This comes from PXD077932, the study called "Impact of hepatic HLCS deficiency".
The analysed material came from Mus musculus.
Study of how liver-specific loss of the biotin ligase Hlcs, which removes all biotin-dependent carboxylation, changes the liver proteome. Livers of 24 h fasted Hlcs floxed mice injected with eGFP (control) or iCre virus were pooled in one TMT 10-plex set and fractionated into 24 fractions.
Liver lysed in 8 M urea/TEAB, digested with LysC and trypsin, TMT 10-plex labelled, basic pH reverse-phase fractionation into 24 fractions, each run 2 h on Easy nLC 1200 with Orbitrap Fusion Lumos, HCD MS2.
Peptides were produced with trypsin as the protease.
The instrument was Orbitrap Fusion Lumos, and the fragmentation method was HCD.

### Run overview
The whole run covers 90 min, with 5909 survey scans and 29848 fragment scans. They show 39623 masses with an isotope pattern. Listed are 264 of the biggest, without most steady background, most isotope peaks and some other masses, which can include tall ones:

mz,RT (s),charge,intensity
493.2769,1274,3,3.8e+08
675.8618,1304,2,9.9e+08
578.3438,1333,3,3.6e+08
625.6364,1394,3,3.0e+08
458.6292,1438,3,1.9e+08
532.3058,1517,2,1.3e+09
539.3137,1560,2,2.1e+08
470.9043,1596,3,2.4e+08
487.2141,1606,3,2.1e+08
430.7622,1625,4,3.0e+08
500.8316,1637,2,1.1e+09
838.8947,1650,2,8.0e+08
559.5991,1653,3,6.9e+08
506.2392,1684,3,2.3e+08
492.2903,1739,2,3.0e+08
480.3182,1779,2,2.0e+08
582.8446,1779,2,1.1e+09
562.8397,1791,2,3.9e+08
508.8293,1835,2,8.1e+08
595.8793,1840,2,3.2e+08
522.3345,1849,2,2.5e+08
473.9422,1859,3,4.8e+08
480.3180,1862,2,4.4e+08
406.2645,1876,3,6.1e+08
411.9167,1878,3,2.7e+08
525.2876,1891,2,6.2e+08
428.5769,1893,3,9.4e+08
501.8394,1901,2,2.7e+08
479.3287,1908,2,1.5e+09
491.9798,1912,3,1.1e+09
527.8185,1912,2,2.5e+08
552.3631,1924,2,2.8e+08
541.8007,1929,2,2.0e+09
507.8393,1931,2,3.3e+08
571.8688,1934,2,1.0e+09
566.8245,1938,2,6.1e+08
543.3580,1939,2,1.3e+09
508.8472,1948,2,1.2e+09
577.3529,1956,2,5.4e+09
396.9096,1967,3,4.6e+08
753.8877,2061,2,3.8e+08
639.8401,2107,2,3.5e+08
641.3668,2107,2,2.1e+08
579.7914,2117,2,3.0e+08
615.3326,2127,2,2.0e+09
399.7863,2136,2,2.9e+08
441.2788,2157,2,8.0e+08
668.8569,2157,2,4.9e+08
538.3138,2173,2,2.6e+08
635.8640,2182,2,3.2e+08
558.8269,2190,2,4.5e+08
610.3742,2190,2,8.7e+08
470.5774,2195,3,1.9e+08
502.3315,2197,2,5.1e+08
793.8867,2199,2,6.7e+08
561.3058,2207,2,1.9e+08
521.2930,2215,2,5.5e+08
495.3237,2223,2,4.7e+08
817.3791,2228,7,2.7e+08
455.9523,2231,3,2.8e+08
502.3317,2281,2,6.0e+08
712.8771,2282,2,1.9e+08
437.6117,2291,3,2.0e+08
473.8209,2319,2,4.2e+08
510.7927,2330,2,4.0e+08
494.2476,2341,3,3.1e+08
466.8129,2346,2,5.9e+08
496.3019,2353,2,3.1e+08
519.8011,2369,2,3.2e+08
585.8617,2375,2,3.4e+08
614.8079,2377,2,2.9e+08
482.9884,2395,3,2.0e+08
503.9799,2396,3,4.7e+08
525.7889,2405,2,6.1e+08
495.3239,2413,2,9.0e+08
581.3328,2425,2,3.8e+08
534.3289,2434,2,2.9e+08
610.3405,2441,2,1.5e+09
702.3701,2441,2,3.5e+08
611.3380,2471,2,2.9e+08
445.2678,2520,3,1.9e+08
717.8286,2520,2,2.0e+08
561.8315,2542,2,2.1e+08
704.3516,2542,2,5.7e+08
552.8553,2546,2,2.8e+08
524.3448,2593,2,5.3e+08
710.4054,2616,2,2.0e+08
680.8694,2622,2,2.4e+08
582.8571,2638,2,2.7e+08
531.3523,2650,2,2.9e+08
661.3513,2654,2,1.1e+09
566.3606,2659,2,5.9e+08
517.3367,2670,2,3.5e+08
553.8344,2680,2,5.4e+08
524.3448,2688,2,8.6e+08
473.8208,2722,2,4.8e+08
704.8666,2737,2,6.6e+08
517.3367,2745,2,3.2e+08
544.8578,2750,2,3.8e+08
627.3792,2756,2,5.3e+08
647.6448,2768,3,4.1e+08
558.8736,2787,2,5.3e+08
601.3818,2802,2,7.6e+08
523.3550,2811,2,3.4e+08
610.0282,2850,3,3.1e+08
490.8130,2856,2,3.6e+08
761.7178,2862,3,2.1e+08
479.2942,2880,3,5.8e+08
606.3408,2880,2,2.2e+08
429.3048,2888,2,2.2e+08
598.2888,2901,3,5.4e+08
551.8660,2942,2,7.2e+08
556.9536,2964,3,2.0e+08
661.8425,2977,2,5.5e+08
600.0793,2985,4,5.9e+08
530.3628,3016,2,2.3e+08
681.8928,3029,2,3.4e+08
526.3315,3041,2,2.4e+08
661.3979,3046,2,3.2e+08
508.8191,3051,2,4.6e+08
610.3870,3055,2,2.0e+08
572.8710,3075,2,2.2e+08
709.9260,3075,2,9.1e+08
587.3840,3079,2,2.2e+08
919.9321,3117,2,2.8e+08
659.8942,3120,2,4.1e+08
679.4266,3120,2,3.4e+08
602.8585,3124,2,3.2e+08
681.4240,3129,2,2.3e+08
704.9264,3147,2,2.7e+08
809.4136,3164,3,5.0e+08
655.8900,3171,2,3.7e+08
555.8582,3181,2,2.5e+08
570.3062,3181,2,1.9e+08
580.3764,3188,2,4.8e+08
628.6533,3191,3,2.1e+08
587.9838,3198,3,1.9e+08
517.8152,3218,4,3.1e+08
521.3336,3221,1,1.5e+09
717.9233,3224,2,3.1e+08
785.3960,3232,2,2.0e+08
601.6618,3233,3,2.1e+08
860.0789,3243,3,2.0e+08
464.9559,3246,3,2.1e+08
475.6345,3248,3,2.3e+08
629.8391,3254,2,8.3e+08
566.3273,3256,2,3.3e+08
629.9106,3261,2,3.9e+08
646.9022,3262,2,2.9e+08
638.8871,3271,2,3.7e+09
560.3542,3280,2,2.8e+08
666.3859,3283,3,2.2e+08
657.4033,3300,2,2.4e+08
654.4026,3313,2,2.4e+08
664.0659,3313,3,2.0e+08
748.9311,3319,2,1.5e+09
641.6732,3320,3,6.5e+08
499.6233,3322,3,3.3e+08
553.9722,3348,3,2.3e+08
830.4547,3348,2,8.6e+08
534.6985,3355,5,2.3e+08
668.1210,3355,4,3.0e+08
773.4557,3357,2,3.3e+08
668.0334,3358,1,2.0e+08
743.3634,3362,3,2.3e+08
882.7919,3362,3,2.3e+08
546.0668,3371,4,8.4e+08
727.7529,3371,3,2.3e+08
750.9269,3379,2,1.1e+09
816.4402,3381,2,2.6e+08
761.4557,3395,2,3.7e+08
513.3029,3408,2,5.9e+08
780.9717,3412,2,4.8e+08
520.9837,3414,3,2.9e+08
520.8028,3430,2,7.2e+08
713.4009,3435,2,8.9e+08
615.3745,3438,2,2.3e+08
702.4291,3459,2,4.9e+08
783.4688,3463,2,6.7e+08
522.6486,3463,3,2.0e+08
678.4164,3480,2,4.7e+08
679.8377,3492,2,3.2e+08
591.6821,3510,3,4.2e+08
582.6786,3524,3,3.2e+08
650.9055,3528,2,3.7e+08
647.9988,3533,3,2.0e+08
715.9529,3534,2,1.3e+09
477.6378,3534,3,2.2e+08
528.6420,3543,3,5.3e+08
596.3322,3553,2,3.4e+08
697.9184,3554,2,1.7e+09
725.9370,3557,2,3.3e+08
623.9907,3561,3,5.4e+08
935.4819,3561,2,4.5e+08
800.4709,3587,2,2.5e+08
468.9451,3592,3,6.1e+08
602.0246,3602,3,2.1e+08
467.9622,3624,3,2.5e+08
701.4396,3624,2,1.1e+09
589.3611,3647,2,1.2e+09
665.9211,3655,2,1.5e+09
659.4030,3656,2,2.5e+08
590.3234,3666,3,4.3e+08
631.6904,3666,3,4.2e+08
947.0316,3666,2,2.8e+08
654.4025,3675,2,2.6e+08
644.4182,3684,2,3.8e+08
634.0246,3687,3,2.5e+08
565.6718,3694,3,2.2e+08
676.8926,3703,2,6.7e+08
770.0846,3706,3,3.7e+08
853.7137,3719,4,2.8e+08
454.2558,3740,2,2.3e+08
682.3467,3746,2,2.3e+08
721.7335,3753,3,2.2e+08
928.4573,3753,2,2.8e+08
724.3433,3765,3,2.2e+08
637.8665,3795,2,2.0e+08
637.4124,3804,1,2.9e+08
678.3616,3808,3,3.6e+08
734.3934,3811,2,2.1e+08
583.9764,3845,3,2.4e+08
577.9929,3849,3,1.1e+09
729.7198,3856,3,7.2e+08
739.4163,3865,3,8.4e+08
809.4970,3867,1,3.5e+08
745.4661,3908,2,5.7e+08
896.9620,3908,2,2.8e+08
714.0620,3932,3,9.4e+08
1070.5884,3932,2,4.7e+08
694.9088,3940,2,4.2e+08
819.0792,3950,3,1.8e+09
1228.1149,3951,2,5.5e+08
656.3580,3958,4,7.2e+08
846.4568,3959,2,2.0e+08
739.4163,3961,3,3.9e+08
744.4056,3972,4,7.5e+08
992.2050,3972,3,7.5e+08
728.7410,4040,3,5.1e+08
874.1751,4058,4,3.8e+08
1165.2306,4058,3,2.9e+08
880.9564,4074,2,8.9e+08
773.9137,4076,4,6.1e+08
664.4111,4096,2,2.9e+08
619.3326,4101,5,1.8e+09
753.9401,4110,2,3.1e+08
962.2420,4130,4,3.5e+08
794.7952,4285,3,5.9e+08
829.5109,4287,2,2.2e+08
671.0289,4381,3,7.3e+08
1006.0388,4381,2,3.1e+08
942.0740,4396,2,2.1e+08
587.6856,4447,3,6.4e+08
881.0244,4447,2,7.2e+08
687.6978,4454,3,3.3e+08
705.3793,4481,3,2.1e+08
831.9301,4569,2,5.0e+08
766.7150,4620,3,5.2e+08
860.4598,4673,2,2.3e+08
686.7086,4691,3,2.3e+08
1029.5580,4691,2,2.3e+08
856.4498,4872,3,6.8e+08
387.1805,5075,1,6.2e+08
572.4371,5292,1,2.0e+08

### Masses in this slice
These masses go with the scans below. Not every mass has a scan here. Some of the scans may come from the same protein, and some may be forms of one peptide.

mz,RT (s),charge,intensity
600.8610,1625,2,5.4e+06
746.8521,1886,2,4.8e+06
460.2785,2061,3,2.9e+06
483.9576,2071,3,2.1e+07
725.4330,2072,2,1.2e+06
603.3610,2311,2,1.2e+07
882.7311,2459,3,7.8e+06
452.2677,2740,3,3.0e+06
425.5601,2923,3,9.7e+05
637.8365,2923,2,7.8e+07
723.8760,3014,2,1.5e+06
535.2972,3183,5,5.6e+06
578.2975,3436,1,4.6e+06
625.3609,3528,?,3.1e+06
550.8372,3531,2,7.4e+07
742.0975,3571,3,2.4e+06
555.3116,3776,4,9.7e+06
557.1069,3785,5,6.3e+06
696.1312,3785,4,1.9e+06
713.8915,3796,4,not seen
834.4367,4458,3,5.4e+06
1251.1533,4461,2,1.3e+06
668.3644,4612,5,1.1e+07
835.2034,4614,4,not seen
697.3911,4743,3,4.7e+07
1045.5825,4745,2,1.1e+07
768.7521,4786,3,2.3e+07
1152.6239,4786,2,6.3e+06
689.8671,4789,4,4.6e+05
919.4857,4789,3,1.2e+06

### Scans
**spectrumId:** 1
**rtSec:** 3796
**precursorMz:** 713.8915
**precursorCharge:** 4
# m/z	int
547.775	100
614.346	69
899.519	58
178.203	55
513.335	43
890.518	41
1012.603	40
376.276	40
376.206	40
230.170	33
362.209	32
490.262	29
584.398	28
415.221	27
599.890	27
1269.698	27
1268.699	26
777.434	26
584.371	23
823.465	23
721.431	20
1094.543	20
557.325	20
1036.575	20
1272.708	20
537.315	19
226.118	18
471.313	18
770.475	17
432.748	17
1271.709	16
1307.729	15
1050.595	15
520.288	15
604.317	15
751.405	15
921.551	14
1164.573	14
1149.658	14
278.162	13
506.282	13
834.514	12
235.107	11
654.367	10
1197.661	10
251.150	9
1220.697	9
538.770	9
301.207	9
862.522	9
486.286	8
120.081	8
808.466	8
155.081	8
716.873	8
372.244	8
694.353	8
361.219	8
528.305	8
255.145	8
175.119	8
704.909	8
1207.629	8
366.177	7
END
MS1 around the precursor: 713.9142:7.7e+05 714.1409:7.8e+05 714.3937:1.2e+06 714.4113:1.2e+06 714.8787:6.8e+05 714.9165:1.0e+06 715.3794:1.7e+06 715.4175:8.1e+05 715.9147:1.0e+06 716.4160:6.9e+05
Peaks accounted for:
- y(1), 376.276
- y(2), 513.335
- y(3), 584.371
- y(4), 721.431
- y(4)^2+, 361.219
- y(5), 834.514
- y(7), 1036.575
- y(8), 1149.658
- y(9), 1220.697
- y(10), 1307.729
- y(10)^2+, 654.367
- y(14)^2+, 823.465
- b(1), 301.207
- b(3), 486.286
- b(4), 557.325
- b(5), 614.346
- b(6), 751.405
- b(6)^2+, 376.206
- b(7)^2+, 432.748
- b(8)^2+, 490.262
- b(9), 1094.543
- b(9)^2+, 547.775
- b(10), 1207.629
- b(10)^2+, 604.317
- b(13)^2+, 716.873
- b(9)-H2O^2+, 538.770
- int PG, 155.081
- int PGA, 226.118
- int HL, 251.150
- int HLD, 366.177
- cleaved tag, 230.170
Candidate sequences: {"(tmt)-ANAAGHLDDLPGALSALSDLHAHK(tmt)": 0.98}
From: Alpha globin 1 (Hba-a1, Q91VB8)

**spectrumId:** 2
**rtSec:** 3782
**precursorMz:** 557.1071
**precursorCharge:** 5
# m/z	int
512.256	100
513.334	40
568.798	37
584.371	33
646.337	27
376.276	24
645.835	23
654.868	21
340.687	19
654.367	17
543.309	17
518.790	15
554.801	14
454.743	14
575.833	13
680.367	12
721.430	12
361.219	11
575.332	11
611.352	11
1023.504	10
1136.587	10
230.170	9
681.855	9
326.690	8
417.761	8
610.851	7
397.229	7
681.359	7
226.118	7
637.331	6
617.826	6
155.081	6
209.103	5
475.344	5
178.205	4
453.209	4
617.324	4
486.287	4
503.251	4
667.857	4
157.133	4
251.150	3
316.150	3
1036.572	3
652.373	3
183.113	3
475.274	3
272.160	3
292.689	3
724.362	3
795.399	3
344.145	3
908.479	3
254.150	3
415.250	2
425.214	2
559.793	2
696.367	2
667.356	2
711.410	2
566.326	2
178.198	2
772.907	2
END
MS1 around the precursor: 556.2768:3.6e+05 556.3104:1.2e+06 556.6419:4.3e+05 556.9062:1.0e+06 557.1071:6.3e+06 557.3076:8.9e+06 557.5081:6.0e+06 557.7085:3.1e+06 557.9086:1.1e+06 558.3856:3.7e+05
Compared with scan 1, the neutral mass is about 71.04 Da lighter. Recurring here: that scan's y(1), y(2), y(3), y(4), y(4)^2+, y(7) and y(10)^2+. Moved by the same mass, divided by the ion's charge: scan 1's b(3) to 415.250 (b(2) here), b(4) to 486.287 (b(3) here), b(5) to 543.309 (b(4) here), b(6) to 680.367 (b(5) here), b(6)^2+ to 340.687 (b(5)^2+ here).
Peaks accounted for:
- y(1), 376.276
- y(2), 513.334
- y(3), 584.371
- y(3)^2+, 292.689
- y(4), 721.430
- y(4)^2+, 361.219
- y(5)^2+, 417.761
- y(6)^2+, 475.274
- y(7), 1036.572
- y(7)^2+, 518.790
- y(8)^2+, 575.332
- y(9)^2+, 610.851
- y(10)^2+, 654.367
- b(2), 415.250
- b(3), 486.287
- b(4), 543.309
- b(5), 680.367
- b(5)^2+, 340.687
- b(6)^2+, 397.229
- b(7), 908.479
- b(7)^2+, 454.743
- b(8), 1023.504
- b(8)^2+, 512.256
- b(9), 1136.587
- b(9)^2+, 568.798
- b(10)^2+, 617.324
- b(11)^2+, 645.835
- b(12)^2+, 681.359
- y(8)-H2O^2+, 566.326
- b(8)-H2O^2+, 503.251
- b(9)-H2O^2+, 559.793
- a(5), 652.373
- int PG, 155.081
- int HA, 209.103
- int PGA, 226.118
- int HL, 251.150
- int ALS-H2O, 254.150
- int ALS, 272.160
- int LSD, 316.150
- int LDD, 344.145
- int SDLH, 453.209
- cleaved tag, 230.170
- y(8)^2+ 13C, 575.833
- y(9)^2+ 13C, 611.352
- b(10)^2+ 13C, 617.826
- b(11)^2+ 13C, 646.337
- y(10)^2+ 13C, 654.868
- b(12)^2+ 13C, 681.855
Candidate sequences: {"(tmt)-NAAGHLDDLPGALSALSDLHAHK(tmt)": 0.99}
From: Alpha globin 1 (Hba-a1, Q91VB8)

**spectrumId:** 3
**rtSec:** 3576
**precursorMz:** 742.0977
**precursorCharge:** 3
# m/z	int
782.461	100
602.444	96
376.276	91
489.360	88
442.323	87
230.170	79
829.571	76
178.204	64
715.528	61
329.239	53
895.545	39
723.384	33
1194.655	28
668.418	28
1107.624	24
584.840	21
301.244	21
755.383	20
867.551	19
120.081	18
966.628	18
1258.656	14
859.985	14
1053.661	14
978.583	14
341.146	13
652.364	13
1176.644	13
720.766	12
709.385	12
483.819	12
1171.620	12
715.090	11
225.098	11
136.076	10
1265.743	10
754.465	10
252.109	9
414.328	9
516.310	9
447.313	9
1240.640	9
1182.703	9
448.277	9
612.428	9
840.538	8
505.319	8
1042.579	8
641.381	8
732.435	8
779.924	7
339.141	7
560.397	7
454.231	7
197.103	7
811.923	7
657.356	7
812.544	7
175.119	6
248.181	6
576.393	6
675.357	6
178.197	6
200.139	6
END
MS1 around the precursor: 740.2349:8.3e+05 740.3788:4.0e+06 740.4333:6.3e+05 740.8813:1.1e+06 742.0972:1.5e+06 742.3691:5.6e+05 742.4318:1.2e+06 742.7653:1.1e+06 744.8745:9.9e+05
Peaks accounted for:
- y(1), 376.276
- y(2), 489.360
- y(3), 602.444
- y(4), 715.528
- y(5), 829.571
- y(6), 966.628
- y(6)^2+, 483.819
- y(7), 1053.661
- y(8), 1182.703
- b(1), 329.239
- b(2), 442.323
- b(4), 668.418
- b(5), 782.461
- b(6), 895.545
- b(7), 1042.579
- b(8), 1171.620
- b(9), 1258.656
- b(11)^2+, 755.383
- b(12)^2+, 811.923
- y(5)-NH3, 812.544
- y(9)-CH4SO, 1265.743
- b(7)-CH4SO, 978.583
- b(8)-CH4SO, 1107.624
- b(9)-CH4SO, 1194.655
- b(9)-H2O, 1240.640
- a(1), 301.244
- a(2), 414.328
- a(5), 754.465
- a(6), 867.551
- parent-CH4SO^3+, 720.766
- int SH-CO, 197.103
- int SH, 225.098
- int HN, 252.109
- int SHN, 339.141
- int PEN, 341.146
- int IPEN, 454.231
- cleaved tag, 230.170
Candidate sequences: {"(tmt)-VIPENIM(ox)ESHNIILK(tmt)": 0.99}
From: Complement factor H (Cfh, P06909)

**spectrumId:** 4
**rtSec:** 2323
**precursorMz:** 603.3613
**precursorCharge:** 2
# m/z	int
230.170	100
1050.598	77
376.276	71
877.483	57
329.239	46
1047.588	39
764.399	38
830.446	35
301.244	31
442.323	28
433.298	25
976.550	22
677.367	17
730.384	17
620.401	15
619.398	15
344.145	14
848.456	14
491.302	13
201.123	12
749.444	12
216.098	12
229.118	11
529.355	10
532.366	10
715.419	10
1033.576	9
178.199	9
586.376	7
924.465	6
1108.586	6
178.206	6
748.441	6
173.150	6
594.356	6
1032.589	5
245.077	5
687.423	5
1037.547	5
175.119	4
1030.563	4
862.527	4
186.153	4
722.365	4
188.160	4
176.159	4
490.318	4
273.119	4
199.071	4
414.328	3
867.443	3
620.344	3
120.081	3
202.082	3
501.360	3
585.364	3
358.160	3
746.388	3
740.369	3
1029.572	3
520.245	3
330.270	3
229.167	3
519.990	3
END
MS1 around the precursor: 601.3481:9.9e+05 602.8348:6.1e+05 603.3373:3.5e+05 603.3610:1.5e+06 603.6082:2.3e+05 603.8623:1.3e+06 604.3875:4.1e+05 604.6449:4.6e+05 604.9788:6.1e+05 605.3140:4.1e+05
Peaks accounted for:
- y(1), 376.276
- y(2), 491.302
- y(3), 620.344
- y(4), 677.367
- y(5), 764.399
- y(6), 877.483
- b(1), 329.239
- b(2), 442.323
- b(3), 529.355
- b(4), 586.376
- b(5), 715.419
- b(6), 830.446
- y(5)-H2O, 746.388
- a(1), 301.244
- a(2), 414.328
- a(3), 501.360
- a(5), 687.423
- parent-H2O^2+, 594.356
- int LS, 201.123
- int ED, 245.077
- cleaved tag, 230.170
Candidate sequences: {"(tmt)-VLSGEDK(tmt)": 0.99}
From: Alpha globin 1 (Hba-a1, Q91VB8)

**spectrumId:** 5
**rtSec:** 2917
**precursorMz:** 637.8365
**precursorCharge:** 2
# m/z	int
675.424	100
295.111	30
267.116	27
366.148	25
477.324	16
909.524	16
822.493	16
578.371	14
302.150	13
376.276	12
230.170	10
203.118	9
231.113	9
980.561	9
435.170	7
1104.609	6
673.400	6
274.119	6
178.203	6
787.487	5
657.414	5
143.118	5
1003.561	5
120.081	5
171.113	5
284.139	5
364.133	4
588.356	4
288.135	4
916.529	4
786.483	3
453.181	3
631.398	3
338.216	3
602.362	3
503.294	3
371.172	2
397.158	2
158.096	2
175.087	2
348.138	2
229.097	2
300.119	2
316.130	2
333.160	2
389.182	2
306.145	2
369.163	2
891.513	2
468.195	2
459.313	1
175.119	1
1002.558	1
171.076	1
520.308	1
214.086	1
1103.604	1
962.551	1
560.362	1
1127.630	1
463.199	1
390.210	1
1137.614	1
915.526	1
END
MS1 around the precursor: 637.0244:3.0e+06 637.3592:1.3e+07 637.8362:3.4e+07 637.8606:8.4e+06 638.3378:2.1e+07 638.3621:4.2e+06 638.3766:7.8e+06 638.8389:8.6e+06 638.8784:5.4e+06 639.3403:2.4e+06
Peaks accounted for:
- y(1), 376.276
- y(2), 477.324
- y(3), 578.371
- y(4), 675.424
- y(4)^2+, 338.216
- y(5), 822.493
- y(6), 909.524
- y(7), 980.561
- y(8), 1127.630
- b(2), 295.111
- b(3), 366.148
- b(4), 453.181
- y(2)-H2O, 459.313
- y(3)-H2O, 560.362
- y(4)-H2O, 657.414
- y(6)-H2O, 891.513
- y(7)-H2O, 962.551
- b(2)-CH4SO, 231.113
- b(3)-CH4SO, 302.150
- b(3)-H2O, 348.138
- b(4)-CH4SO, 389.182
- b(4)-H2O, 435.170
- a(2), 267.116
- int FAS-H2O, 288.135
- int FAS, 306.145
- imm. F, 120.081
- cleaved tag, 230.170
Candidate sequences: {"M(ox)FASFPTTK(tmt)": 0.99}
From: Alpha globin 1 (Hba-a1, Q91VB8)

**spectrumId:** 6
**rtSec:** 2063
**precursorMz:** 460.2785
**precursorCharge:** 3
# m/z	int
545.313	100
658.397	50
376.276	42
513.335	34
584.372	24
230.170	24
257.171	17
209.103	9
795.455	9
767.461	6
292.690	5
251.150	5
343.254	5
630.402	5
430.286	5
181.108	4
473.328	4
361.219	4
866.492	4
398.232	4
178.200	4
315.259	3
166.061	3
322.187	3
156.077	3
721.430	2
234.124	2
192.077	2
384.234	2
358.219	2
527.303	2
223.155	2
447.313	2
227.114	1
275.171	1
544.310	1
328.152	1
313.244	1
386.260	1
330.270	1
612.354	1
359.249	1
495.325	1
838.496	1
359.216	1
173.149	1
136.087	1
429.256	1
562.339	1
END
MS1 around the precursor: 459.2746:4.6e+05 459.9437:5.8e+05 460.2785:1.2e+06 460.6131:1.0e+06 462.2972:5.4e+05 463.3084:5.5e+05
Relative to scan 2, the neutral mass is about 1402.69 Da lighter. The peaks in common include scan 2's y(1), y(2), y(3), y(3)^2+, y(4) and y(4)^2+.
Peaks accounted for:
- y(1), 376.276
- y(2), 513.335
- y(2)^2+, 257.171
- y(3), 584.372
- y(3)^2+, 292.690
- y(4), 721.430
- y(4)^2+, 361.219
- b(1), 343.254
- b(2), 430.286
- b(3), 545.313
- b(4), 658.397
- b(5), 795.455
- b(5)^2+, 398.232
- b(6), 866.492
- y(1)-NH3, 359.249
- y(2)-H2O, 495.325
- b(3)-H2O, 527.303
- a(1), 315.259
- a(4), 630.402
- a(5), 767.461
- a(6), 838.496
- int HA-CO, 181.108
- int HA, 209.103
- int LH-CO, 223.155
- int LH, 251.150
- int LHA, 322.187
- cleaved tag, 230.170
Candidate sequences: {"(tmt)-LSDLHAHK(tmt)": 0.99}
From: Alpha globin 1 (Hba-a1, Q91VB8)

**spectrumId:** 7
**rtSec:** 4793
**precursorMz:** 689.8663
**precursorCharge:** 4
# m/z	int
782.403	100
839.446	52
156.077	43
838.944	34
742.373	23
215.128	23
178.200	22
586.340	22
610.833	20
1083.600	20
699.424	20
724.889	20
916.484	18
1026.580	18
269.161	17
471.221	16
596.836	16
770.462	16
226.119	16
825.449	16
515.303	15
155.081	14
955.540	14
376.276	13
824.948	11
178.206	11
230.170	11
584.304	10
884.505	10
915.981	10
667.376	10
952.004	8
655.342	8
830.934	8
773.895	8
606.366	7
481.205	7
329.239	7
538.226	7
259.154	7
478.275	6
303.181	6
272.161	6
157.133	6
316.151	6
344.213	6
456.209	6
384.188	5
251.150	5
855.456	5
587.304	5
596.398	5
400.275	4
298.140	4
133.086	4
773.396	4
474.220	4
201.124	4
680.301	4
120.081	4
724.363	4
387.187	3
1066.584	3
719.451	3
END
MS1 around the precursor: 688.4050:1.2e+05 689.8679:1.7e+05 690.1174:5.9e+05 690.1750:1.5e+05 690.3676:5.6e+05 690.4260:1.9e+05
Peaks accounted for:
- y(1), 156.077
- y(2), 269.161
- y(3), 384.188
- y(4), 471.221
- y(5), 584.304
- y(6), 655.342
- y(7), 742.373
- y(8), 855.456
- b(1), 329.239
- b(2), 400.275
- b(3), 515.303
- b(4), 586.340
- b(5), 699.424
- b(6), 770.462
- b(7), 884.505
- b(8), 955.540
- b(9), 1026.580
- b(10), 1083.600
- b(11)^2+, 610.833
- b(12)^2+, 667.376
- b(13)^2+, 724.889
- b(14)^2+, 782.403
- b(15)^2+, 838.944
- b(17)^2+, 915.981
- y(2)-H2O, 251.150
- b(10)-NH3, 1066.584
- b(14)-H2O^2+, 773.396
- b(14)-NH3^2+, 773.895
- int PG, 155.081
- int LS, 201.124
- int PGA, 226.119
- int ALS, 272.161
- int LSD-H2O, 298.140
- int LSD, 316.151
- int ALSD, 387.187
- int HLDD, 481.205
- cleaved tag, 230.170
- b(15)^2+ 13C, 839.446
- b(17)^2+ 13C, 916.484
Candidate sequences: {"(tmt)-VADALANAAGHLDDLPGALSALSDLH": 0.99}
From: Alpha globin 1 (Hba-a1, Q91VB8)

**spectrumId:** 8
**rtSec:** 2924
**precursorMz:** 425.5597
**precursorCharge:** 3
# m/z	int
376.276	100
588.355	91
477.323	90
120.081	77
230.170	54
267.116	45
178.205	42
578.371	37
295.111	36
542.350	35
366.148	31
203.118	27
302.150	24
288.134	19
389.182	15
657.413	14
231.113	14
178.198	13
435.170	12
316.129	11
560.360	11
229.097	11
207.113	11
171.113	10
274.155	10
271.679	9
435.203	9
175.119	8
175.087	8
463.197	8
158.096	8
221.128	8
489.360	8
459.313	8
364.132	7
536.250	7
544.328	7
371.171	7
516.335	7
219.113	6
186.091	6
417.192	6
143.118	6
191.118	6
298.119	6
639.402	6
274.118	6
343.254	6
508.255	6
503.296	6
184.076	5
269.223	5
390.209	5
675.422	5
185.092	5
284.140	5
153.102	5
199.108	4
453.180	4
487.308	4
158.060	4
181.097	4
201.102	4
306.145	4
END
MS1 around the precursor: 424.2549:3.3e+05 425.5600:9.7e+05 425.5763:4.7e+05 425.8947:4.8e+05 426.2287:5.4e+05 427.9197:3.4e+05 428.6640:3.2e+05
Same neutral mass as scan 5, in a different charge state and at about the same time. Shared peaks include that scan's b(2), b(3), b(4), y(1), y(2), y(3) and y(4).
Peaks accounted for:
- y(1), 376.276
- y(2), 477.323
- y(3), 578.371
- y(4), 675.422
- b(2), 295.111
- b(3), 366.148
- b(4), 453.180
- y(2)-H2O, 459.313
- y(3)-H2O, 560.360
- y(4)-H2O, 657.413
- b(2)-CH4SO, 231.113
- b(3)-CH4SO, 302.150
- b(4)-CH4SO, 389.182
- b(4)-H2O, 435.170
- b(5)-CH4SO, 536.250
- a(2), 267.116
- int PT-CO, 171.113
- int PT-H2O, 181.097
- int FA-CO, 191.118
- int PT, 199.108
- int FA, 219.113
- int FAS-H2O, 288.134
- int FAS, 306.145
- imm. F, 120.081
- cleaved tag, 230.170
Candidate sequences: {"M(ox)FASFPTTK(tmt)": 0.99}
From: Alpha globin 1 (Hba-a1, Q91VB8)

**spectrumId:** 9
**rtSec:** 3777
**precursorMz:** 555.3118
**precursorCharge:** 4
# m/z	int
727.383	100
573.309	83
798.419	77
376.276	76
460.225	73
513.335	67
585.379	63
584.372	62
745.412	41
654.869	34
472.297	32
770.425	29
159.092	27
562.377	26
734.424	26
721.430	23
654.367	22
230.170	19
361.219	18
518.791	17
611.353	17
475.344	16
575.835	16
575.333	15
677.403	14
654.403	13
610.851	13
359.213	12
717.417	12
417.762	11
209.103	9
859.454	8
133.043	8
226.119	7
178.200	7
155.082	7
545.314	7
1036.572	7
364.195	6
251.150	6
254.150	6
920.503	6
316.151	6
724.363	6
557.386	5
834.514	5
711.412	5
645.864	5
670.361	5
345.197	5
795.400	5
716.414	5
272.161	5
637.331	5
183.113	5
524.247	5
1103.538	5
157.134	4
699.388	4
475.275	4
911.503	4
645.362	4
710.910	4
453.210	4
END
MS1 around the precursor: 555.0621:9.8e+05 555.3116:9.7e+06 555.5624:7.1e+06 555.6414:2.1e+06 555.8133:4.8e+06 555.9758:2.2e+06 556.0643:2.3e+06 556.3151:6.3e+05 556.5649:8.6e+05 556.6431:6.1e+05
Compared with scan 2, this peptide measures about 563.28 Da lighter. Recurring here: scan 2's y(4)^2+, y(5)^2+, y(6)^2+, y(7), y(7)^2+, y(8)^2+, y(9)^2+ and y(10)^2+. Shifted by that mass: that scan's b(7) to 345.197 (b(1) here), b(8) to 460.225 (b(2) here), b(9) to 573.309 (b(3) here).
Peaks accounted for:
- y(1), 376.276
- y(2), 513.335
- y(3), 584.372
- y(4), 721.430
- y(4)^2+, 361.219
- y(5), 834.514
- y(5)^2+, 417.762
- y(6)^2+, 475.275
- y(7), 1036.572
- y(7)^2+, 518.791
- y(8)^2+, 575.333
- y(9)^2+, 610.851
- y(10)^2+, 654.367
- y(11)^2+, 710.910
- b(1), 345.197
- b(2), 460.225
- b(3), 573.309
- b(4), 670.361
- b(5), 727.383
- b(6), 798.419
- b(7), 911.503
- y(10)-H2O^2+, 645.362
- a(3), 545.314
- a(5), 699.388
- a(6), 770.425
- int PG, 155.082
- int HA, 209.103
- int PGA, 226.119
- int LH, 251.150
- int ALS-H2O, 254.150
- int ALS, 272.161
- int LSD, 316.151
- int SDLH, 453.210
- cleaved tag, 230.170
- y(8)^2+ 13C, 575.835
- y(9)^2+ 13C, 611.353
- y(10)-H2O^2+ 13C, 645.864
- y(10)^2+ 13C, 654.869
- y(11)^2+ 13C, 711.412
Candidate sequences: {"(tmt)-DDLPGALSALSDLHAHK(tmt)": 0.99}
From: Alpha globin 1 (Hba-a1, Q91VB8)

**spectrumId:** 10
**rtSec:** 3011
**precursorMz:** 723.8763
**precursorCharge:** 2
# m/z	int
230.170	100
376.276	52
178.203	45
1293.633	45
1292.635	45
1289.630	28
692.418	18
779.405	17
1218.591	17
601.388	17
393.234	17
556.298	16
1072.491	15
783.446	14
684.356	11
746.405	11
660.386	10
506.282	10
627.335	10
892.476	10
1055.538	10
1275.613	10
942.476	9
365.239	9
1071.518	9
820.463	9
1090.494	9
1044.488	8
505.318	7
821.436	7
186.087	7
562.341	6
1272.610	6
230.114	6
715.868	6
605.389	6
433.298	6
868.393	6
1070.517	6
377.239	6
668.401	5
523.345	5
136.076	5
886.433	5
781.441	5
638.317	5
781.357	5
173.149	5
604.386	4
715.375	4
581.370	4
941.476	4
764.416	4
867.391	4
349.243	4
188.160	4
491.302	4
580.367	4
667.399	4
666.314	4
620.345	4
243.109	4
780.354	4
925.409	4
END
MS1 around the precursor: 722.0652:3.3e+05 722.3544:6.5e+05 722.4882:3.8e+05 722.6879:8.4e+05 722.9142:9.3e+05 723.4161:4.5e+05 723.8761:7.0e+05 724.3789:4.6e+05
Peaks accounted for:
- y(1), 376.276
- y(2), 523.345
- y(3), 580.367
- y(4), 667.399
- y(5), 781.441
- y(6), 941.476
- y(7), 1070.517
- b(1), 377.239
- b(2), 506.282
- b(3), 666.314
- b(4), 780.354
- b(5), 867.391
- y(5)-NH3, 764.416
- a(1), 349.243
- a(3), 638.317
- cleaved tag, 230.170
Candidate sequences: {"(tmt)-FEC(cam)NSGFK(tmt)": 0.99}
From: Complement factor H (Cfh, P06909)

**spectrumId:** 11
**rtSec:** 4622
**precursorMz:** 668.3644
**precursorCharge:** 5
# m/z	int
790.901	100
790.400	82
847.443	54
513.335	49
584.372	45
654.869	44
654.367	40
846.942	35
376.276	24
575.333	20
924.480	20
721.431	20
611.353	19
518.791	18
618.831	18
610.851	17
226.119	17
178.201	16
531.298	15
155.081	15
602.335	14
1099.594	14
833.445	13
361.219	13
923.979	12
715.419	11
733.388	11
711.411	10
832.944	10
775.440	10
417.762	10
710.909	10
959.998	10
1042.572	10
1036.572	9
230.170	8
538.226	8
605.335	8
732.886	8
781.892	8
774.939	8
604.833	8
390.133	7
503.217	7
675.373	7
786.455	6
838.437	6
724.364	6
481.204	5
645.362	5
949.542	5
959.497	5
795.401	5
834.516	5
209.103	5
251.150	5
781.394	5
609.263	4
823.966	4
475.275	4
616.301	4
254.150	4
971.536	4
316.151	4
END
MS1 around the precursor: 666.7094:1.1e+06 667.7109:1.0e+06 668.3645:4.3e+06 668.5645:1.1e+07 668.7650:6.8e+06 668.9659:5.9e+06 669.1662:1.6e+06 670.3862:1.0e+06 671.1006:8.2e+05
Peaks accounted for: -
Candidate sequences: not identified

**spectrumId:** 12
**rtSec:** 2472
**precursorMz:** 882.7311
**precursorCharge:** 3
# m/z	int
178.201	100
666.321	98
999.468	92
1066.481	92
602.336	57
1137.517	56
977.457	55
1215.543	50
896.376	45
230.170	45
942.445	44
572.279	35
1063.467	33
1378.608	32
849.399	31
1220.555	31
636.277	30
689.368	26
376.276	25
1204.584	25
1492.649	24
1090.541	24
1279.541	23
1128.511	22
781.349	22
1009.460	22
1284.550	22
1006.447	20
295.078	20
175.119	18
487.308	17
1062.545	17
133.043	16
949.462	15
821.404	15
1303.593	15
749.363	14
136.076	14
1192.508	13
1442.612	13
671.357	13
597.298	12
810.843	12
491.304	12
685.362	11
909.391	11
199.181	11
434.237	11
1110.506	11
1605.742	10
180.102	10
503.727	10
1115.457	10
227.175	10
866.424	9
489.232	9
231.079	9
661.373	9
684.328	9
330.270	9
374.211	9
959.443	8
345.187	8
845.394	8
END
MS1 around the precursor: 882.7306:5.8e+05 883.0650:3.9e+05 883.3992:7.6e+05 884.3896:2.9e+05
Peaks accounted for:
- y(1), 175.119
- y(5), 636.277
- y(6), 749.363
- y(7), 909.391
- y(8), 1006.447
- y(8)^2+, 503.727
- y(9), 1063.467
- y(10), 1192.508
- y(11), 1279.541
- y(12), 1442.612
- b(2), 487.308
- b(3), 602.336
- b(4), 689.368
- b(4)^2+, 345.187
- b(5), 849.399
- b(6), 977.457
- b(6)^2+, 489.232
- b(7), 1090.541
- b(8), 1204.584
- b(9)^2+, 684.328
- y(5)-CH4SO, 572.279
- y(6)-CH4SO, 685.362
- y(7)-CH4SO, 845.394
- y(8)-CH4SO, 942.445
- y(9)-CH4SO, 999.468
- y(10)-CH4SO, 1128.511
- y(11)-CH4SO, 1215.543
- y(12)-CH4SO, 1378.608
- y(13)-CH4SO, 1492.649
- y(14)-CH4SO, 1605.742
- b(4)-H2O, 671.357
- b(6)-H2O, 959.443
- a(1), 330.270
- a(4), 661.373
- a(5), 821.404
- a(6), 949.462
- a(7), 1062.545
- imm. C(cam), 133.043
- imm. Y, 136.076
- cleaved tag, 230.170
Candidate sequences: {"K(tmt)EDSC(cam)QLNYSEGPC(cam)LGM(ox)QER": 0.99}
From: Protein AMBP (Ambp, Q07456)

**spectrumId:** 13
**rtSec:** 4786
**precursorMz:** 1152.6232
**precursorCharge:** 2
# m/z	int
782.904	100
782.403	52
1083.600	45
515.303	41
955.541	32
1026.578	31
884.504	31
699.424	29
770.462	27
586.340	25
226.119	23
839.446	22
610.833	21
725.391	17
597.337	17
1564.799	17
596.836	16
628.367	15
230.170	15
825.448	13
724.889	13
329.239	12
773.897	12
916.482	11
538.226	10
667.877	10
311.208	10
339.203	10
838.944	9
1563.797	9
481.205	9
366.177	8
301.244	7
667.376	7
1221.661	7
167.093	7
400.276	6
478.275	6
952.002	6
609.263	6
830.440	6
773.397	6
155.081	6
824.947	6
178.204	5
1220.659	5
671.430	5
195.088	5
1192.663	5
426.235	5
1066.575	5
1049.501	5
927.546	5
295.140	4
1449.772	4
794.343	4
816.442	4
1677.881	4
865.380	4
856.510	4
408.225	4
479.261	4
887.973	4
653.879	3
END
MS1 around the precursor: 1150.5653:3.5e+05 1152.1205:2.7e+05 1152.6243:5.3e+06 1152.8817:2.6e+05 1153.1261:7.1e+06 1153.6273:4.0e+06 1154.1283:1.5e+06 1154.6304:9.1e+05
Compared with scan 7, this peptide measures about 452.20 Da lighter. The peaks in common include scan 7's b(8), b(9), b(10), b(11)^2+, b(12)^2+, b(13)^2+, b(14)^2+ and b(15)^2+.
Peaks accounted for:
- y(7), 628.367
- b(1), 329.239
- b(2), 400.276
- b(3), 515.303
- b(4), 586.340
- b(5), 699.424
- b(6), 770.462
- b(7), 884.504
- b(8), 955.541
- b(9), 1026.578
- b(10), 1083.600
- b(11), 1220.659
- b(11)^2+, 610.833
- b(12)^2+, 667.376
- b(13)^2+, 724.889
- b(14), 1563.797
- b(14)^2+, 782.403
- b(15)^2+, 838.944
- b(10)-NH3, 1066.575
- b(14)-H2O^2+, 773.397
- b(14)-NH3^2+, 773.897
- a(1), 301.244
- a(5), 671.430
- a(7), 856.510
- a(8), 927.546
- a(11), 1192.663
- int PG, 155.081
- int GH-CO, 167.093
- int GH, 195.088
- int PGA, 226.119
- int LPGA, 339.203
- int HLD, 366.177
- int PGALS, 426.235
- int HLDD, 481.205
- cleaved tag, 230.170
- b(12)^2+ 13C, 667.877
- b(13)^2+ 13C, 725.391
- b(11) 13C, 1221.661
- b(14) 13C, 1564.799
Candidate sequences: {"(tmt)-VADALANAAGHLDDLPGALSAL": 0.99}
From: Alpha globin 1 (Hba-a1, Q91VB8)

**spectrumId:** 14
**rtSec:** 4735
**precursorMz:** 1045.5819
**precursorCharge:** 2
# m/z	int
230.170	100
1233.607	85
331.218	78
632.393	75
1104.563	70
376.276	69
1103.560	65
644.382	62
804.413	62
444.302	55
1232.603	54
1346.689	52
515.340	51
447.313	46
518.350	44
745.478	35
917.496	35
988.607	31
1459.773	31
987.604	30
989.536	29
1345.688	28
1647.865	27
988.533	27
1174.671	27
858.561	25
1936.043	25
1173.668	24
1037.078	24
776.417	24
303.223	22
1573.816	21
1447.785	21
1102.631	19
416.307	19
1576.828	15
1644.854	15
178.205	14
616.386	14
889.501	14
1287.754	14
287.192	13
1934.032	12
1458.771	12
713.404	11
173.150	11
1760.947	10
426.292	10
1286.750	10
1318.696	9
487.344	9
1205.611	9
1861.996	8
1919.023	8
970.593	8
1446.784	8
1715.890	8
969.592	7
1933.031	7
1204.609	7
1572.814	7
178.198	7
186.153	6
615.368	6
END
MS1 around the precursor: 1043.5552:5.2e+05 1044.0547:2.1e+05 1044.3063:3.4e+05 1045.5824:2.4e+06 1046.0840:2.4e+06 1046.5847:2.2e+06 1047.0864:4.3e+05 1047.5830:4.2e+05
Peaks accounted for:
- y(1), 376.276
- y(2), 447.313
- y(3), 518.350
- y(4), 632.393
- y(5), 745.478
- y(6), 858.561
- y(7), 987.604
- y(8), 1102.631
- y(9), 1173.668
- y(10), 1286.750
- y(11), 1446.784
- b(1), 331.218
- b(2), 444.302
- b(3), 515.340
- b(4), 644.382
- b(5), 804.413
- b(6), 917.496
- b(7), 988.533
- b(8), 1103.560
- b(9), 1232.603
- b(10), 1345.688
- b(11), 1458.771
- b(12), 1572.814
- y(4)-NH3, 615.368
- y(7)-H2O, 969.592
- b(2)-H2O, 426.292
- a(1), 303.223
- a(2), 416.307
- a(3), 487.344
- a(4), 616.386
- a(5), 776.417
- a(6), 889.501
- a(9), 1204.609
- parent-NH3^2+, 1037.078
- cleaved tag, 230.170
- y(7)-H2O 13C, 970.593
- y(7) 13C, 988.607
- b(7) 13C, 989.536
- b(8) 13C, 1104.563
- y(9) 13C, 1174.671
- a(9) 13C, 1205.611
- y(10) 13C, 1287.754
Candidate sequences: {"(tmt)-TIAEC(cam)LADELINAAK(tmt)": 0.99}
From: Small ribosomal subunit protein uS7 (Rps5, P97461)

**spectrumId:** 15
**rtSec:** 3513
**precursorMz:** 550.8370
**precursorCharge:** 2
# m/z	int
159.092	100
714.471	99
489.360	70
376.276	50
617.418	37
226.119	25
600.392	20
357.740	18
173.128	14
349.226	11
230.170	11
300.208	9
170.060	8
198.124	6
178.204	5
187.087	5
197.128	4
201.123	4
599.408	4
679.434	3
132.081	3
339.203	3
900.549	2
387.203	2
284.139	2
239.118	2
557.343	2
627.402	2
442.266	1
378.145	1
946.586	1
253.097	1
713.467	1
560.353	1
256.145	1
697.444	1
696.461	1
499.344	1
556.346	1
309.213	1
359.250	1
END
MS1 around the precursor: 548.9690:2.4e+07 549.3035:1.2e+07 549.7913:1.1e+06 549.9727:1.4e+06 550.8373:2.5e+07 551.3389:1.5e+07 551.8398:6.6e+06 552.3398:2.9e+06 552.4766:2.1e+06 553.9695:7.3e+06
Peaks accounted for:
- y(1), 376.276
- y(2), 489.360
- y(3), 617.418
- y(4), 714.471
- y(4)^2+, 357.740
- y(5), 900.549
- b(2), 201.123
- b(3), 387.203
- y(1)-NH3, 359.250
- y(3)-H2O, 599.408
- y(3)-NH3, 600.392
- y(4)-H2O, 696.461
- y(4)-NH3, 697.444
- y(4)-NH3^2+, 349.226
- y(5)-NH3^2+, 442.266
- a(2), 173.128
- int PQ-CO, 198.124
- int PQ, 226.119
- int WP-CO, 256.145
- int WP, 284.139
- int PQI, 339.203
- imm. W, 159.092
- cleaved tag, 230.170
Candidate sequences: {"SLWPQIK(tmt)": 0.98}
From: Delta-1-pyrroline-5-carboxylate dehydrogenase, mitochondrial (Aldh4a1, Q8CHT0)

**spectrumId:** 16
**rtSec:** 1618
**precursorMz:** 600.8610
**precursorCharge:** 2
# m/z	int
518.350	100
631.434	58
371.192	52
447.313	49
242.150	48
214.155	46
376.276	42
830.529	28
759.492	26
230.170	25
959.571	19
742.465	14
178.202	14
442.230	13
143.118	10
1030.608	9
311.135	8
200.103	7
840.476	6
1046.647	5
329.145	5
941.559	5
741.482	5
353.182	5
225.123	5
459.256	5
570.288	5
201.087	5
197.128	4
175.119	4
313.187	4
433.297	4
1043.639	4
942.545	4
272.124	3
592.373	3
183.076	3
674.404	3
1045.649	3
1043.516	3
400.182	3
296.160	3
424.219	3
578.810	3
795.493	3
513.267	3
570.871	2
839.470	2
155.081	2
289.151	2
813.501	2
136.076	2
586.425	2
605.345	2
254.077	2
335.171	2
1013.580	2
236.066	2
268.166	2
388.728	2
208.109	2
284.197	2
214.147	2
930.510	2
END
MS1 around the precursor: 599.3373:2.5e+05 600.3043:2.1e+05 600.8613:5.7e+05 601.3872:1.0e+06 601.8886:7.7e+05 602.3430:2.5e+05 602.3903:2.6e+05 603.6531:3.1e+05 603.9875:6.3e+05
Peaks accounted for:
- y(1), 376.276
- y(5), 759.492
- y(6), 830.529
- y(7), 959.571
- b(3), 242.150
- b(4), 371.192
- b(5), 442.230
- y(5)-NH3, 742.465
- y(6)-NH3, 813.501
- y(7)-H2O, 941.559
- y(7)-NH3, 942.545
- b(4)-H2O, 353.182
- b(5)-H2O, 424.219
- a(3), 214.155
- int EA-H2O, 183.076
- int EA, 201.087
- cleaved tag, 230.170
Candidate sequences: {"ALGEANGVLK(tmt)": 0.60}
From: Transmembrane protein 214 (Tmem214, Q8BM55), if the peptide is right

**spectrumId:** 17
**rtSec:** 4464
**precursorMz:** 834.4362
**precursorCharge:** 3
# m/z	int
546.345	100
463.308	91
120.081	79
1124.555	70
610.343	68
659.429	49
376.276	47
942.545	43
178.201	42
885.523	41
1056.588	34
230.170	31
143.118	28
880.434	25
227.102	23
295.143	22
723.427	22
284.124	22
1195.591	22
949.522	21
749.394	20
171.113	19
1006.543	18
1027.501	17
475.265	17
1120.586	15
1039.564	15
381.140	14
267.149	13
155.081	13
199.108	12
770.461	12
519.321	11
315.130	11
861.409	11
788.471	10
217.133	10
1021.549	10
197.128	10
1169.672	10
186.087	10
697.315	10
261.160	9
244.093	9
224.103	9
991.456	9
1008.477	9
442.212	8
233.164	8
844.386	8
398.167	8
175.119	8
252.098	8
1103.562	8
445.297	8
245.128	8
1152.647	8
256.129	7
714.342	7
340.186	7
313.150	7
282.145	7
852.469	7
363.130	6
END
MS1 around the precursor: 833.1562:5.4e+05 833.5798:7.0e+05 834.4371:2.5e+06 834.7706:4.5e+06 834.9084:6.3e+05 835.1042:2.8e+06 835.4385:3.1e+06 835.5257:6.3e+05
Peaks accounted for:
- y(1), 376.276
- y(2), 463.308
- y(3), 610.343
- y(4), 723.427
- y(5), 852.469
- y(6), 949.522
- y(6)^2+, 475.265
- y(7), 1006.543
- y(8), 1120.586
- b(2), 171.113
- b(8), 714.342
- b(9), 861.409
- b(10), 1008.477
- y(2)-H2O, 445.297
- y(3)-CH4SO, 546.345
- y(4)-CH4SO, 659.429
- y(5)-CH4SO, 788.471
- y(6)-CH4SO, 885.523
- y(7)-CH4SO, 942.545
- y(8)-CH4SO, 1056.588
- y(8)-NH3, 1103.562
- y(9)-CH4SO, 1169.672
- b(8)-NH3, 697.315
- b(9)-NH3, 844.386
- b(10)-NH3, 991.456
- a(2), 143.118
- int GPE, 284.124
- int ANE, 315.130
- int PEI, 340.186
- int NGPE, 398.167
- int FFF, 442.212
- imm. F, 120.081
- cleaved tag, 230.170
Candidate sequences: {"AVANETGAFFFLINGPEIM(ox)SK(tmt)": 0.99}
From: Transitional endoplasmic reticulum ATPase (Vcp, Q01853)

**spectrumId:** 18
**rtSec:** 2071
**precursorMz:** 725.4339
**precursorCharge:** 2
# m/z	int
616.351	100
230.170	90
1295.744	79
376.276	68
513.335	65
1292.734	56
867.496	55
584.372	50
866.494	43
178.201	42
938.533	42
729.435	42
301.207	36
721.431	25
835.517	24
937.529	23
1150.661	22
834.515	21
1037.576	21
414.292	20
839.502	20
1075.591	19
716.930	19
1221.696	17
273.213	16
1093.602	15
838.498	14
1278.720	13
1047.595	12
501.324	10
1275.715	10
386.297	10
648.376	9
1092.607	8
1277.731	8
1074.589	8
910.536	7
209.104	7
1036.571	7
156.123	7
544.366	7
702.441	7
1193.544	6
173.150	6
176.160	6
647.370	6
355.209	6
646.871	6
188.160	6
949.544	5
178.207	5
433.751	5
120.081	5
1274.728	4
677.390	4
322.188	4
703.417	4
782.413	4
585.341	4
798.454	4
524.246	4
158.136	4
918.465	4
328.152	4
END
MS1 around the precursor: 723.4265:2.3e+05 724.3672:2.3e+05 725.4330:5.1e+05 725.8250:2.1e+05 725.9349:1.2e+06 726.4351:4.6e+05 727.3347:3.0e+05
Compared with scan 6, the neutral mass is about 71.04 Da heavier. Recurring here: that scan's y(1), y(2), y(3) and y(4). Shifted by that mass: that scan's b(1) to 414.292 (b(2) here), b(2) to 501.324 (b(3) here), b(3) to 616.351 (b(4) here), b(4) to 729.435 (b(5) here), b(5) to 866.494 (b(6) here).
Peaks accounted for:
- y(1), 376.276
- y(2), 513.335
- y(3), 584.372
- y(4), 721.431
- y(5), 834.515
- y(6), 949.544
- y(7), 1036.571
- b(1), 301.207
- b(2), 414.292
- b(3), 501.324
- b(4), 616.351
- b(5), 729.435
- b(6), 866.494
- b(6)^2+, 433.751
- b(7), 937.529
- b(8), 1074.589
- y(4)-H2O, 703.417
- a(1), 273.213
- a(2), 386.297
- a(6), 838.498
- int HA, 209.104
- int LHA, 322.188
- cleaved tag, 230.170
Candidate sequences: {"(tmt)-ALSDLHAHK(tmt)": 0.99}
From: Alpha globin 1 (Hba-a1, Q91VB8)

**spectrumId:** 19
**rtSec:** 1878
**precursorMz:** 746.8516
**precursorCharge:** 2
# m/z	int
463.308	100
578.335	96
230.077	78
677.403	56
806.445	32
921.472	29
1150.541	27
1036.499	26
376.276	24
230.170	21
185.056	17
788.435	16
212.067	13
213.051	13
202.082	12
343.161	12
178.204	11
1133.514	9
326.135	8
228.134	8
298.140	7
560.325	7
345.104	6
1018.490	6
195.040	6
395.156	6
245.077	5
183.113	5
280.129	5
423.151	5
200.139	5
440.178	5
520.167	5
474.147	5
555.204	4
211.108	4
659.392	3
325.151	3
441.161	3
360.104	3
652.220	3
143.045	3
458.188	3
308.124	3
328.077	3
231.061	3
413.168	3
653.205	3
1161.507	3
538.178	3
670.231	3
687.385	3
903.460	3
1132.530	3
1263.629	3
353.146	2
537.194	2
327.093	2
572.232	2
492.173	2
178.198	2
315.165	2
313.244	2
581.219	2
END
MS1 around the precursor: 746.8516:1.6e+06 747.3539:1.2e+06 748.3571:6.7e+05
Peaks accounted for:
- y(1), 376.276
- y(2), 463.308
- y(3), 578.335
- y(4), 677.403
- y(5), 806.445
- y(6), 921.472
- y(7), 1036.499
- y(8), 1150.541
- y(9), 1263.629
- b(2), 230.077
- b(3), 343.161
- b(5), 572.232
- y(3)-H2O, 560.325
- y(4)-H2O, 659.392
- y(5)-H2O, 788.435
- y(6)-H2O, 903.460
- y(7)-H2O, 1018.490
- y(8)-H2O, 1132.530
- y(8)-NH3, 1133.514
- b(2)-H2O, 212.067
- b(2)-NH3, 213.051
- b(3)-H2O, 325.151
- b(3)-NH3, 326.135
- b(4)-NH3, 440.178
- b(5)-NH3, 555.204
- b(6)-NH3, 670.231
- a(2), 202.082
- a(3), 315.165
- int NL-CO, 200.139
- int NL, 228.134
- int DD, 231.061
- int DE, 245.077
- int NDD, 345.104
- int DDE, 360.104
- int LNDD, 458.188
- int NDDE, 474.147
- cleaved tag, 230.170
Candidate sequences: {"DNLNDDEVDSK(tmt)": 0.99}
From: Tyrosine-protein kinase Lyn (Lyn, P25911)

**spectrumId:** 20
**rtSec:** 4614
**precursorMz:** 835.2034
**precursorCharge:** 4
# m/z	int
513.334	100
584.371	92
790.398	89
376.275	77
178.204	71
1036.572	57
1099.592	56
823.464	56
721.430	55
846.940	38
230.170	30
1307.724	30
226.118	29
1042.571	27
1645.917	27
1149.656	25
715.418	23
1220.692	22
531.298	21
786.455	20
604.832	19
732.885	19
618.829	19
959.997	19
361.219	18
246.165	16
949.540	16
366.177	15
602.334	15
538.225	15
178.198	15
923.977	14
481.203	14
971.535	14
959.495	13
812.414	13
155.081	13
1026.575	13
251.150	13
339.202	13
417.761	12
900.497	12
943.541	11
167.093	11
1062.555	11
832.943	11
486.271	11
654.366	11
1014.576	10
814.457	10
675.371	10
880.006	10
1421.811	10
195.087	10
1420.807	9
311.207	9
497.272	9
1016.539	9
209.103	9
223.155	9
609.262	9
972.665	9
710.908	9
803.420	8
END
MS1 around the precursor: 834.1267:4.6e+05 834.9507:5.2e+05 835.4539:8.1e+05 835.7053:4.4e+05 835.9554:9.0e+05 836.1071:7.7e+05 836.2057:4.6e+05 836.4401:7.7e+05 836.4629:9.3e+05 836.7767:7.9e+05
Peaks accounted for: -
Candidate sequences: unassigned

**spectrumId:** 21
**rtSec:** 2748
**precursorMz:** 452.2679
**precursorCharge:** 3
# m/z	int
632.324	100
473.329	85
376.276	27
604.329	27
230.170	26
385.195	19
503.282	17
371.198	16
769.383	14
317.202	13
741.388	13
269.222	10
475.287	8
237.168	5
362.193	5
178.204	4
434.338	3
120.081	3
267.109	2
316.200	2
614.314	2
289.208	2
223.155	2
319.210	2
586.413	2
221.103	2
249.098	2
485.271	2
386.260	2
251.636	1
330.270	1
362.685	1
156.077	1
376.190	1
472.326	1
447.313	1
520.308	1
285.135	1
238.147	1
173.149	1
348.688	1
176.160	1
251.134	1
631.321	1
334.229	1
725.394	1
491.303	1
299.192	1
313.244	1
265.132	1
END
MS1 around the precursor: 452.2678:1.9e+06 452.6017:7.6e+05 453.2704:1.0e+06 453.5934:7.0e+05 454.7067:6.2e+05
Peaks accounted for:
- y(1), 376.276
- y(2), 473.329
- y(2)^2+, 237.168
- y(3), 586.413
- b(1), 317.202
- b(2), 503.282
- b(3), 632.324
- b(4), 769.383
- b(4)^2+, 385.195
- b(2)-H2O, 485.271
- b(3)-H2O, 614.314
- b(4)-H2O^2+, 376.190
- a(1), 289.208
- a(2), 475.287
- a(3), 604.329
- a(4), 741.388
- int EH-H2O, 249.098
- int EH, 267.109
- cleaved tag, 230.170
Candidate sequences: {"(tmt)-SWEHIPK(tmt)": 0.99}
From: Transmembrane protein 214 (Tmem214, Q8BM55)

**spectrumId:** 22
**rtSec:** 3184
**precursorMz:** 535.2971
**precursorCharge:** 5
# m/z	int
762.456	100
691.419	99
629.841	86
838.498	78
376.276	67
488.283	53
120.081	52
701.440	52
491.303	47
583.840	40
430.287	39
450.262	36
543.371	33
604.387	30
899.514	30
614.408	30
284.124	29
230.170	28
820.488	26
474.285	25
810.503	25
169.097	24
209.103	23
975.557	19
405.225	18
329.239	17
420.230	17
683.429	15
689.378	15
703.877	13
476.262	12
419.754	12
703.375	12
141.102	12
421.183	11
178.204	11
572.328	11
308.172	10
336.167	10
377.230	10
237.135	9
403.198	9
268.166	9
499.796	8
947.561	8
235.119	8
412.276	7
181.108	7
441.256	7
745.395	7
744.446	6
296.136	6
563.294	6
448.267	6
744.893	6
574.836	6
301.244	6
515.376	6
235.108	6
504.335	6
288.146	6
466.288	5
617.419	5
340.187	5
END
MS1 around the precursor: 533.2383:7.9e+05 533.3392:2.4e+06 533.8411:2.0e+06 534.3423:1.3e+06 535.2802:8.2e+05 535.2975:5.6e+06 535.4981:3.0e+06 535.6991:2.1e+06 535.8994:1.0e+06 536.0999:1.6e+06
Peaks accounted for:
- y(1), 376.276
- y(2), 491.303
- y(3), 604.387
- y(4), 691.419
- y(5), 762.456
- y(6), 899.514
- y(6)^2+, 450.262
- y(7)^2+, 499.796
- y(9)^2+, 583.840
- b(1), 329.239
- b(2), 430.287
- b(3), 543.371
- b(4), 614.408
- b(5), 701.440
- b(6), 838.498
- b(6)^2+, 419.754
- b(7), 975.557
- b(7)^2+, 488.283
- b(9)^2+, 572.328
- b(10)^2+, 629.841
- b(10)^3+, 420.230
- b(11)^2+, 703.375
- y(5)-H2O, 744.446
- y(6)-H2O^2+, 441.256
- y(9)-H2O^2+, 574.836
- b(2)-H2O, 412.276
- b(5)-H2O, 683.429
- b(6)-H2O, 820.488
- b(12)-H2O^2+, 744.893
- a(1), 301.244
- a(3), 515.376
- a(6), 810.503
- a(7), 947.561
- int PA-CO, 141.102
- int PA, 169.097
- int HA-CO, 181.108
- int HA, 209.103
- int HP, 235.119
- int VH, 237.135
- int PAV, 268.166
- int PAD, 284.124
- int ASH, 296.136
- int AVH, 308.172
- int PAVH, 405.225
- int HPAD, 421.183
- int PAVHA, 476.262
- int PAVHAS, 563.294
- imm. F, 120.081
- cleaved tag, 230.170
- b(11)^2+ 13C, 703.877
- b(12)-H2O^2+ 13C, 745.395
Candidate sequences: {"(tmt)-VTLASHHPADFTPAVHASLDK(tmt)": 0.99}
From: Alpha globin 1 (Hba-a1, Q91VB8)

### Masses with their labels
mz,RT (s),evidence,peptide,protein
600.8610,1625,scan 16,ALGEANGVLK(tmt) (uncertain),"Tmem214, if the peptide is right"
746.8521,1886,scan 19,DNLNDDEVDSK(tmt),Lyn
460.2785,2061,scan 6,(tmt)-LSDLHAHK(tmt),Hba-a1
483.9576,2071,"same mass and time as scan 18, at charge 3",(tmt)-ALSDLHAHK(tmt),Hba-a1
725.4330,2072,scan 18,(tmt)-ALSDLHAHK(tmt),Hba-a1
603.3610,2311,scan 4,(tmt)-VLSGEDK(tmt),Hba-a1
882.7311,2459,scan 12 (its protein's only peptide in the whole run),K(tmt)EDSC(cam)QLNYSEGPC(cam)LGM(ox)QER,Ambp (rests on one peptide)
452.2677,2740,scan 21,(tmt)-SWEHIPK(tmt),Tmem214
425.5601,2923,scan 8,M(ox)FASFPTTK(tmt),Hba-a1
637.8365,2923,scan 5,M(ox)FASFPTTK(tmt),Hba-a1
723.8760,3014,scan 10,(tmt)-FEC(cam)NSGFK(tmt),Cfh
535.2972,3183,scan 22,(tmt)-VTLASHHPADFTPAVHASLDK(tmt),Hba-a1
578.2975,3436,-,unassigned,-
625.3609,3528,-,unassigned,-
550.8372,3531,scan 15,SLWPQIK(tmt),Aldh4a1
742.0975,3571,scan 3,(tmt)-VIPENIM(ox)ESHNIILK(tmt),Cfh
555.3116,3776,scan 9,(tmt)-DDLPGALSALSDLHAHK(tmt),Hba-a1
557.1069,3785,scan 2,(tmt)-NAAGHLDDLPGALSALSDLHAHK(tmt),Hba-a1
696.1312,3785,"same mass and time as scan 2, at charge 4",(tmt)-NAAGHLDDLPGALSALSDLHAHK(tmt),Hba-a1
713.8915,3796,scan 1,(tmt)-ANAAGHLDDLPGALSALSDLHAHK(tmt),Hba-a1
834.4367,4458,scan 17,AVANETGAFFFLINGPEIM(ox)SK(tmt),Vcp
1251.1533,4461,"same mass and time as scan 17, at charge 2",AVANETGAFFFLINGPEIM(ox)SK(tmt),Vcp
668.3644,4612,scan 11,unassigned,-
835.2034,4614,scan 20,unassigned,-
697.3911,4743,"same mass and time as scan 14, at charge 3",(tmt)-TIAEC(cam)LADELINAAK(tmt),Rps5
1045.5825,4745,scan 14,(tmt)-TIAEC(cam)LADELINAAK(tmt),Rps5
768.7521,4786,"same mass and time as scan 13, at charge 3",(tmt)-VADALANAAGHLDDLPGALSAL,Hba-a1
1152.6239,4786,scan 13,(tmt)-VADALANAAGHLDDLPGALSAL,Hba-a1
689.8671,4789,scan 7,(tmt)-VADALANAAGHLDDLPGALSALSDLH,Hba-a1
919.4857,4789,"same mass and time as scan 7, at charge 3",(tmt)-VADALANAAGHLDDLPGALSALSDLH,Hba-a1

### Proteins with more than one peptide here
- Scans 1, 2, 4, 5, 6, 7, 8, 9, 13, 18 and 22: 10 peptides of Alpha globin 1 (Hba-a1, Q91VB8). These scans cover residues 2-8, 33-41, 63-91 and 108-128 of its 142 residues.
- Scans 3 and 10: 2 peptides of Complement factor H (Cfh, P06909). These scans cover residues 176-183 and 1173-1187 of its 1234 residues.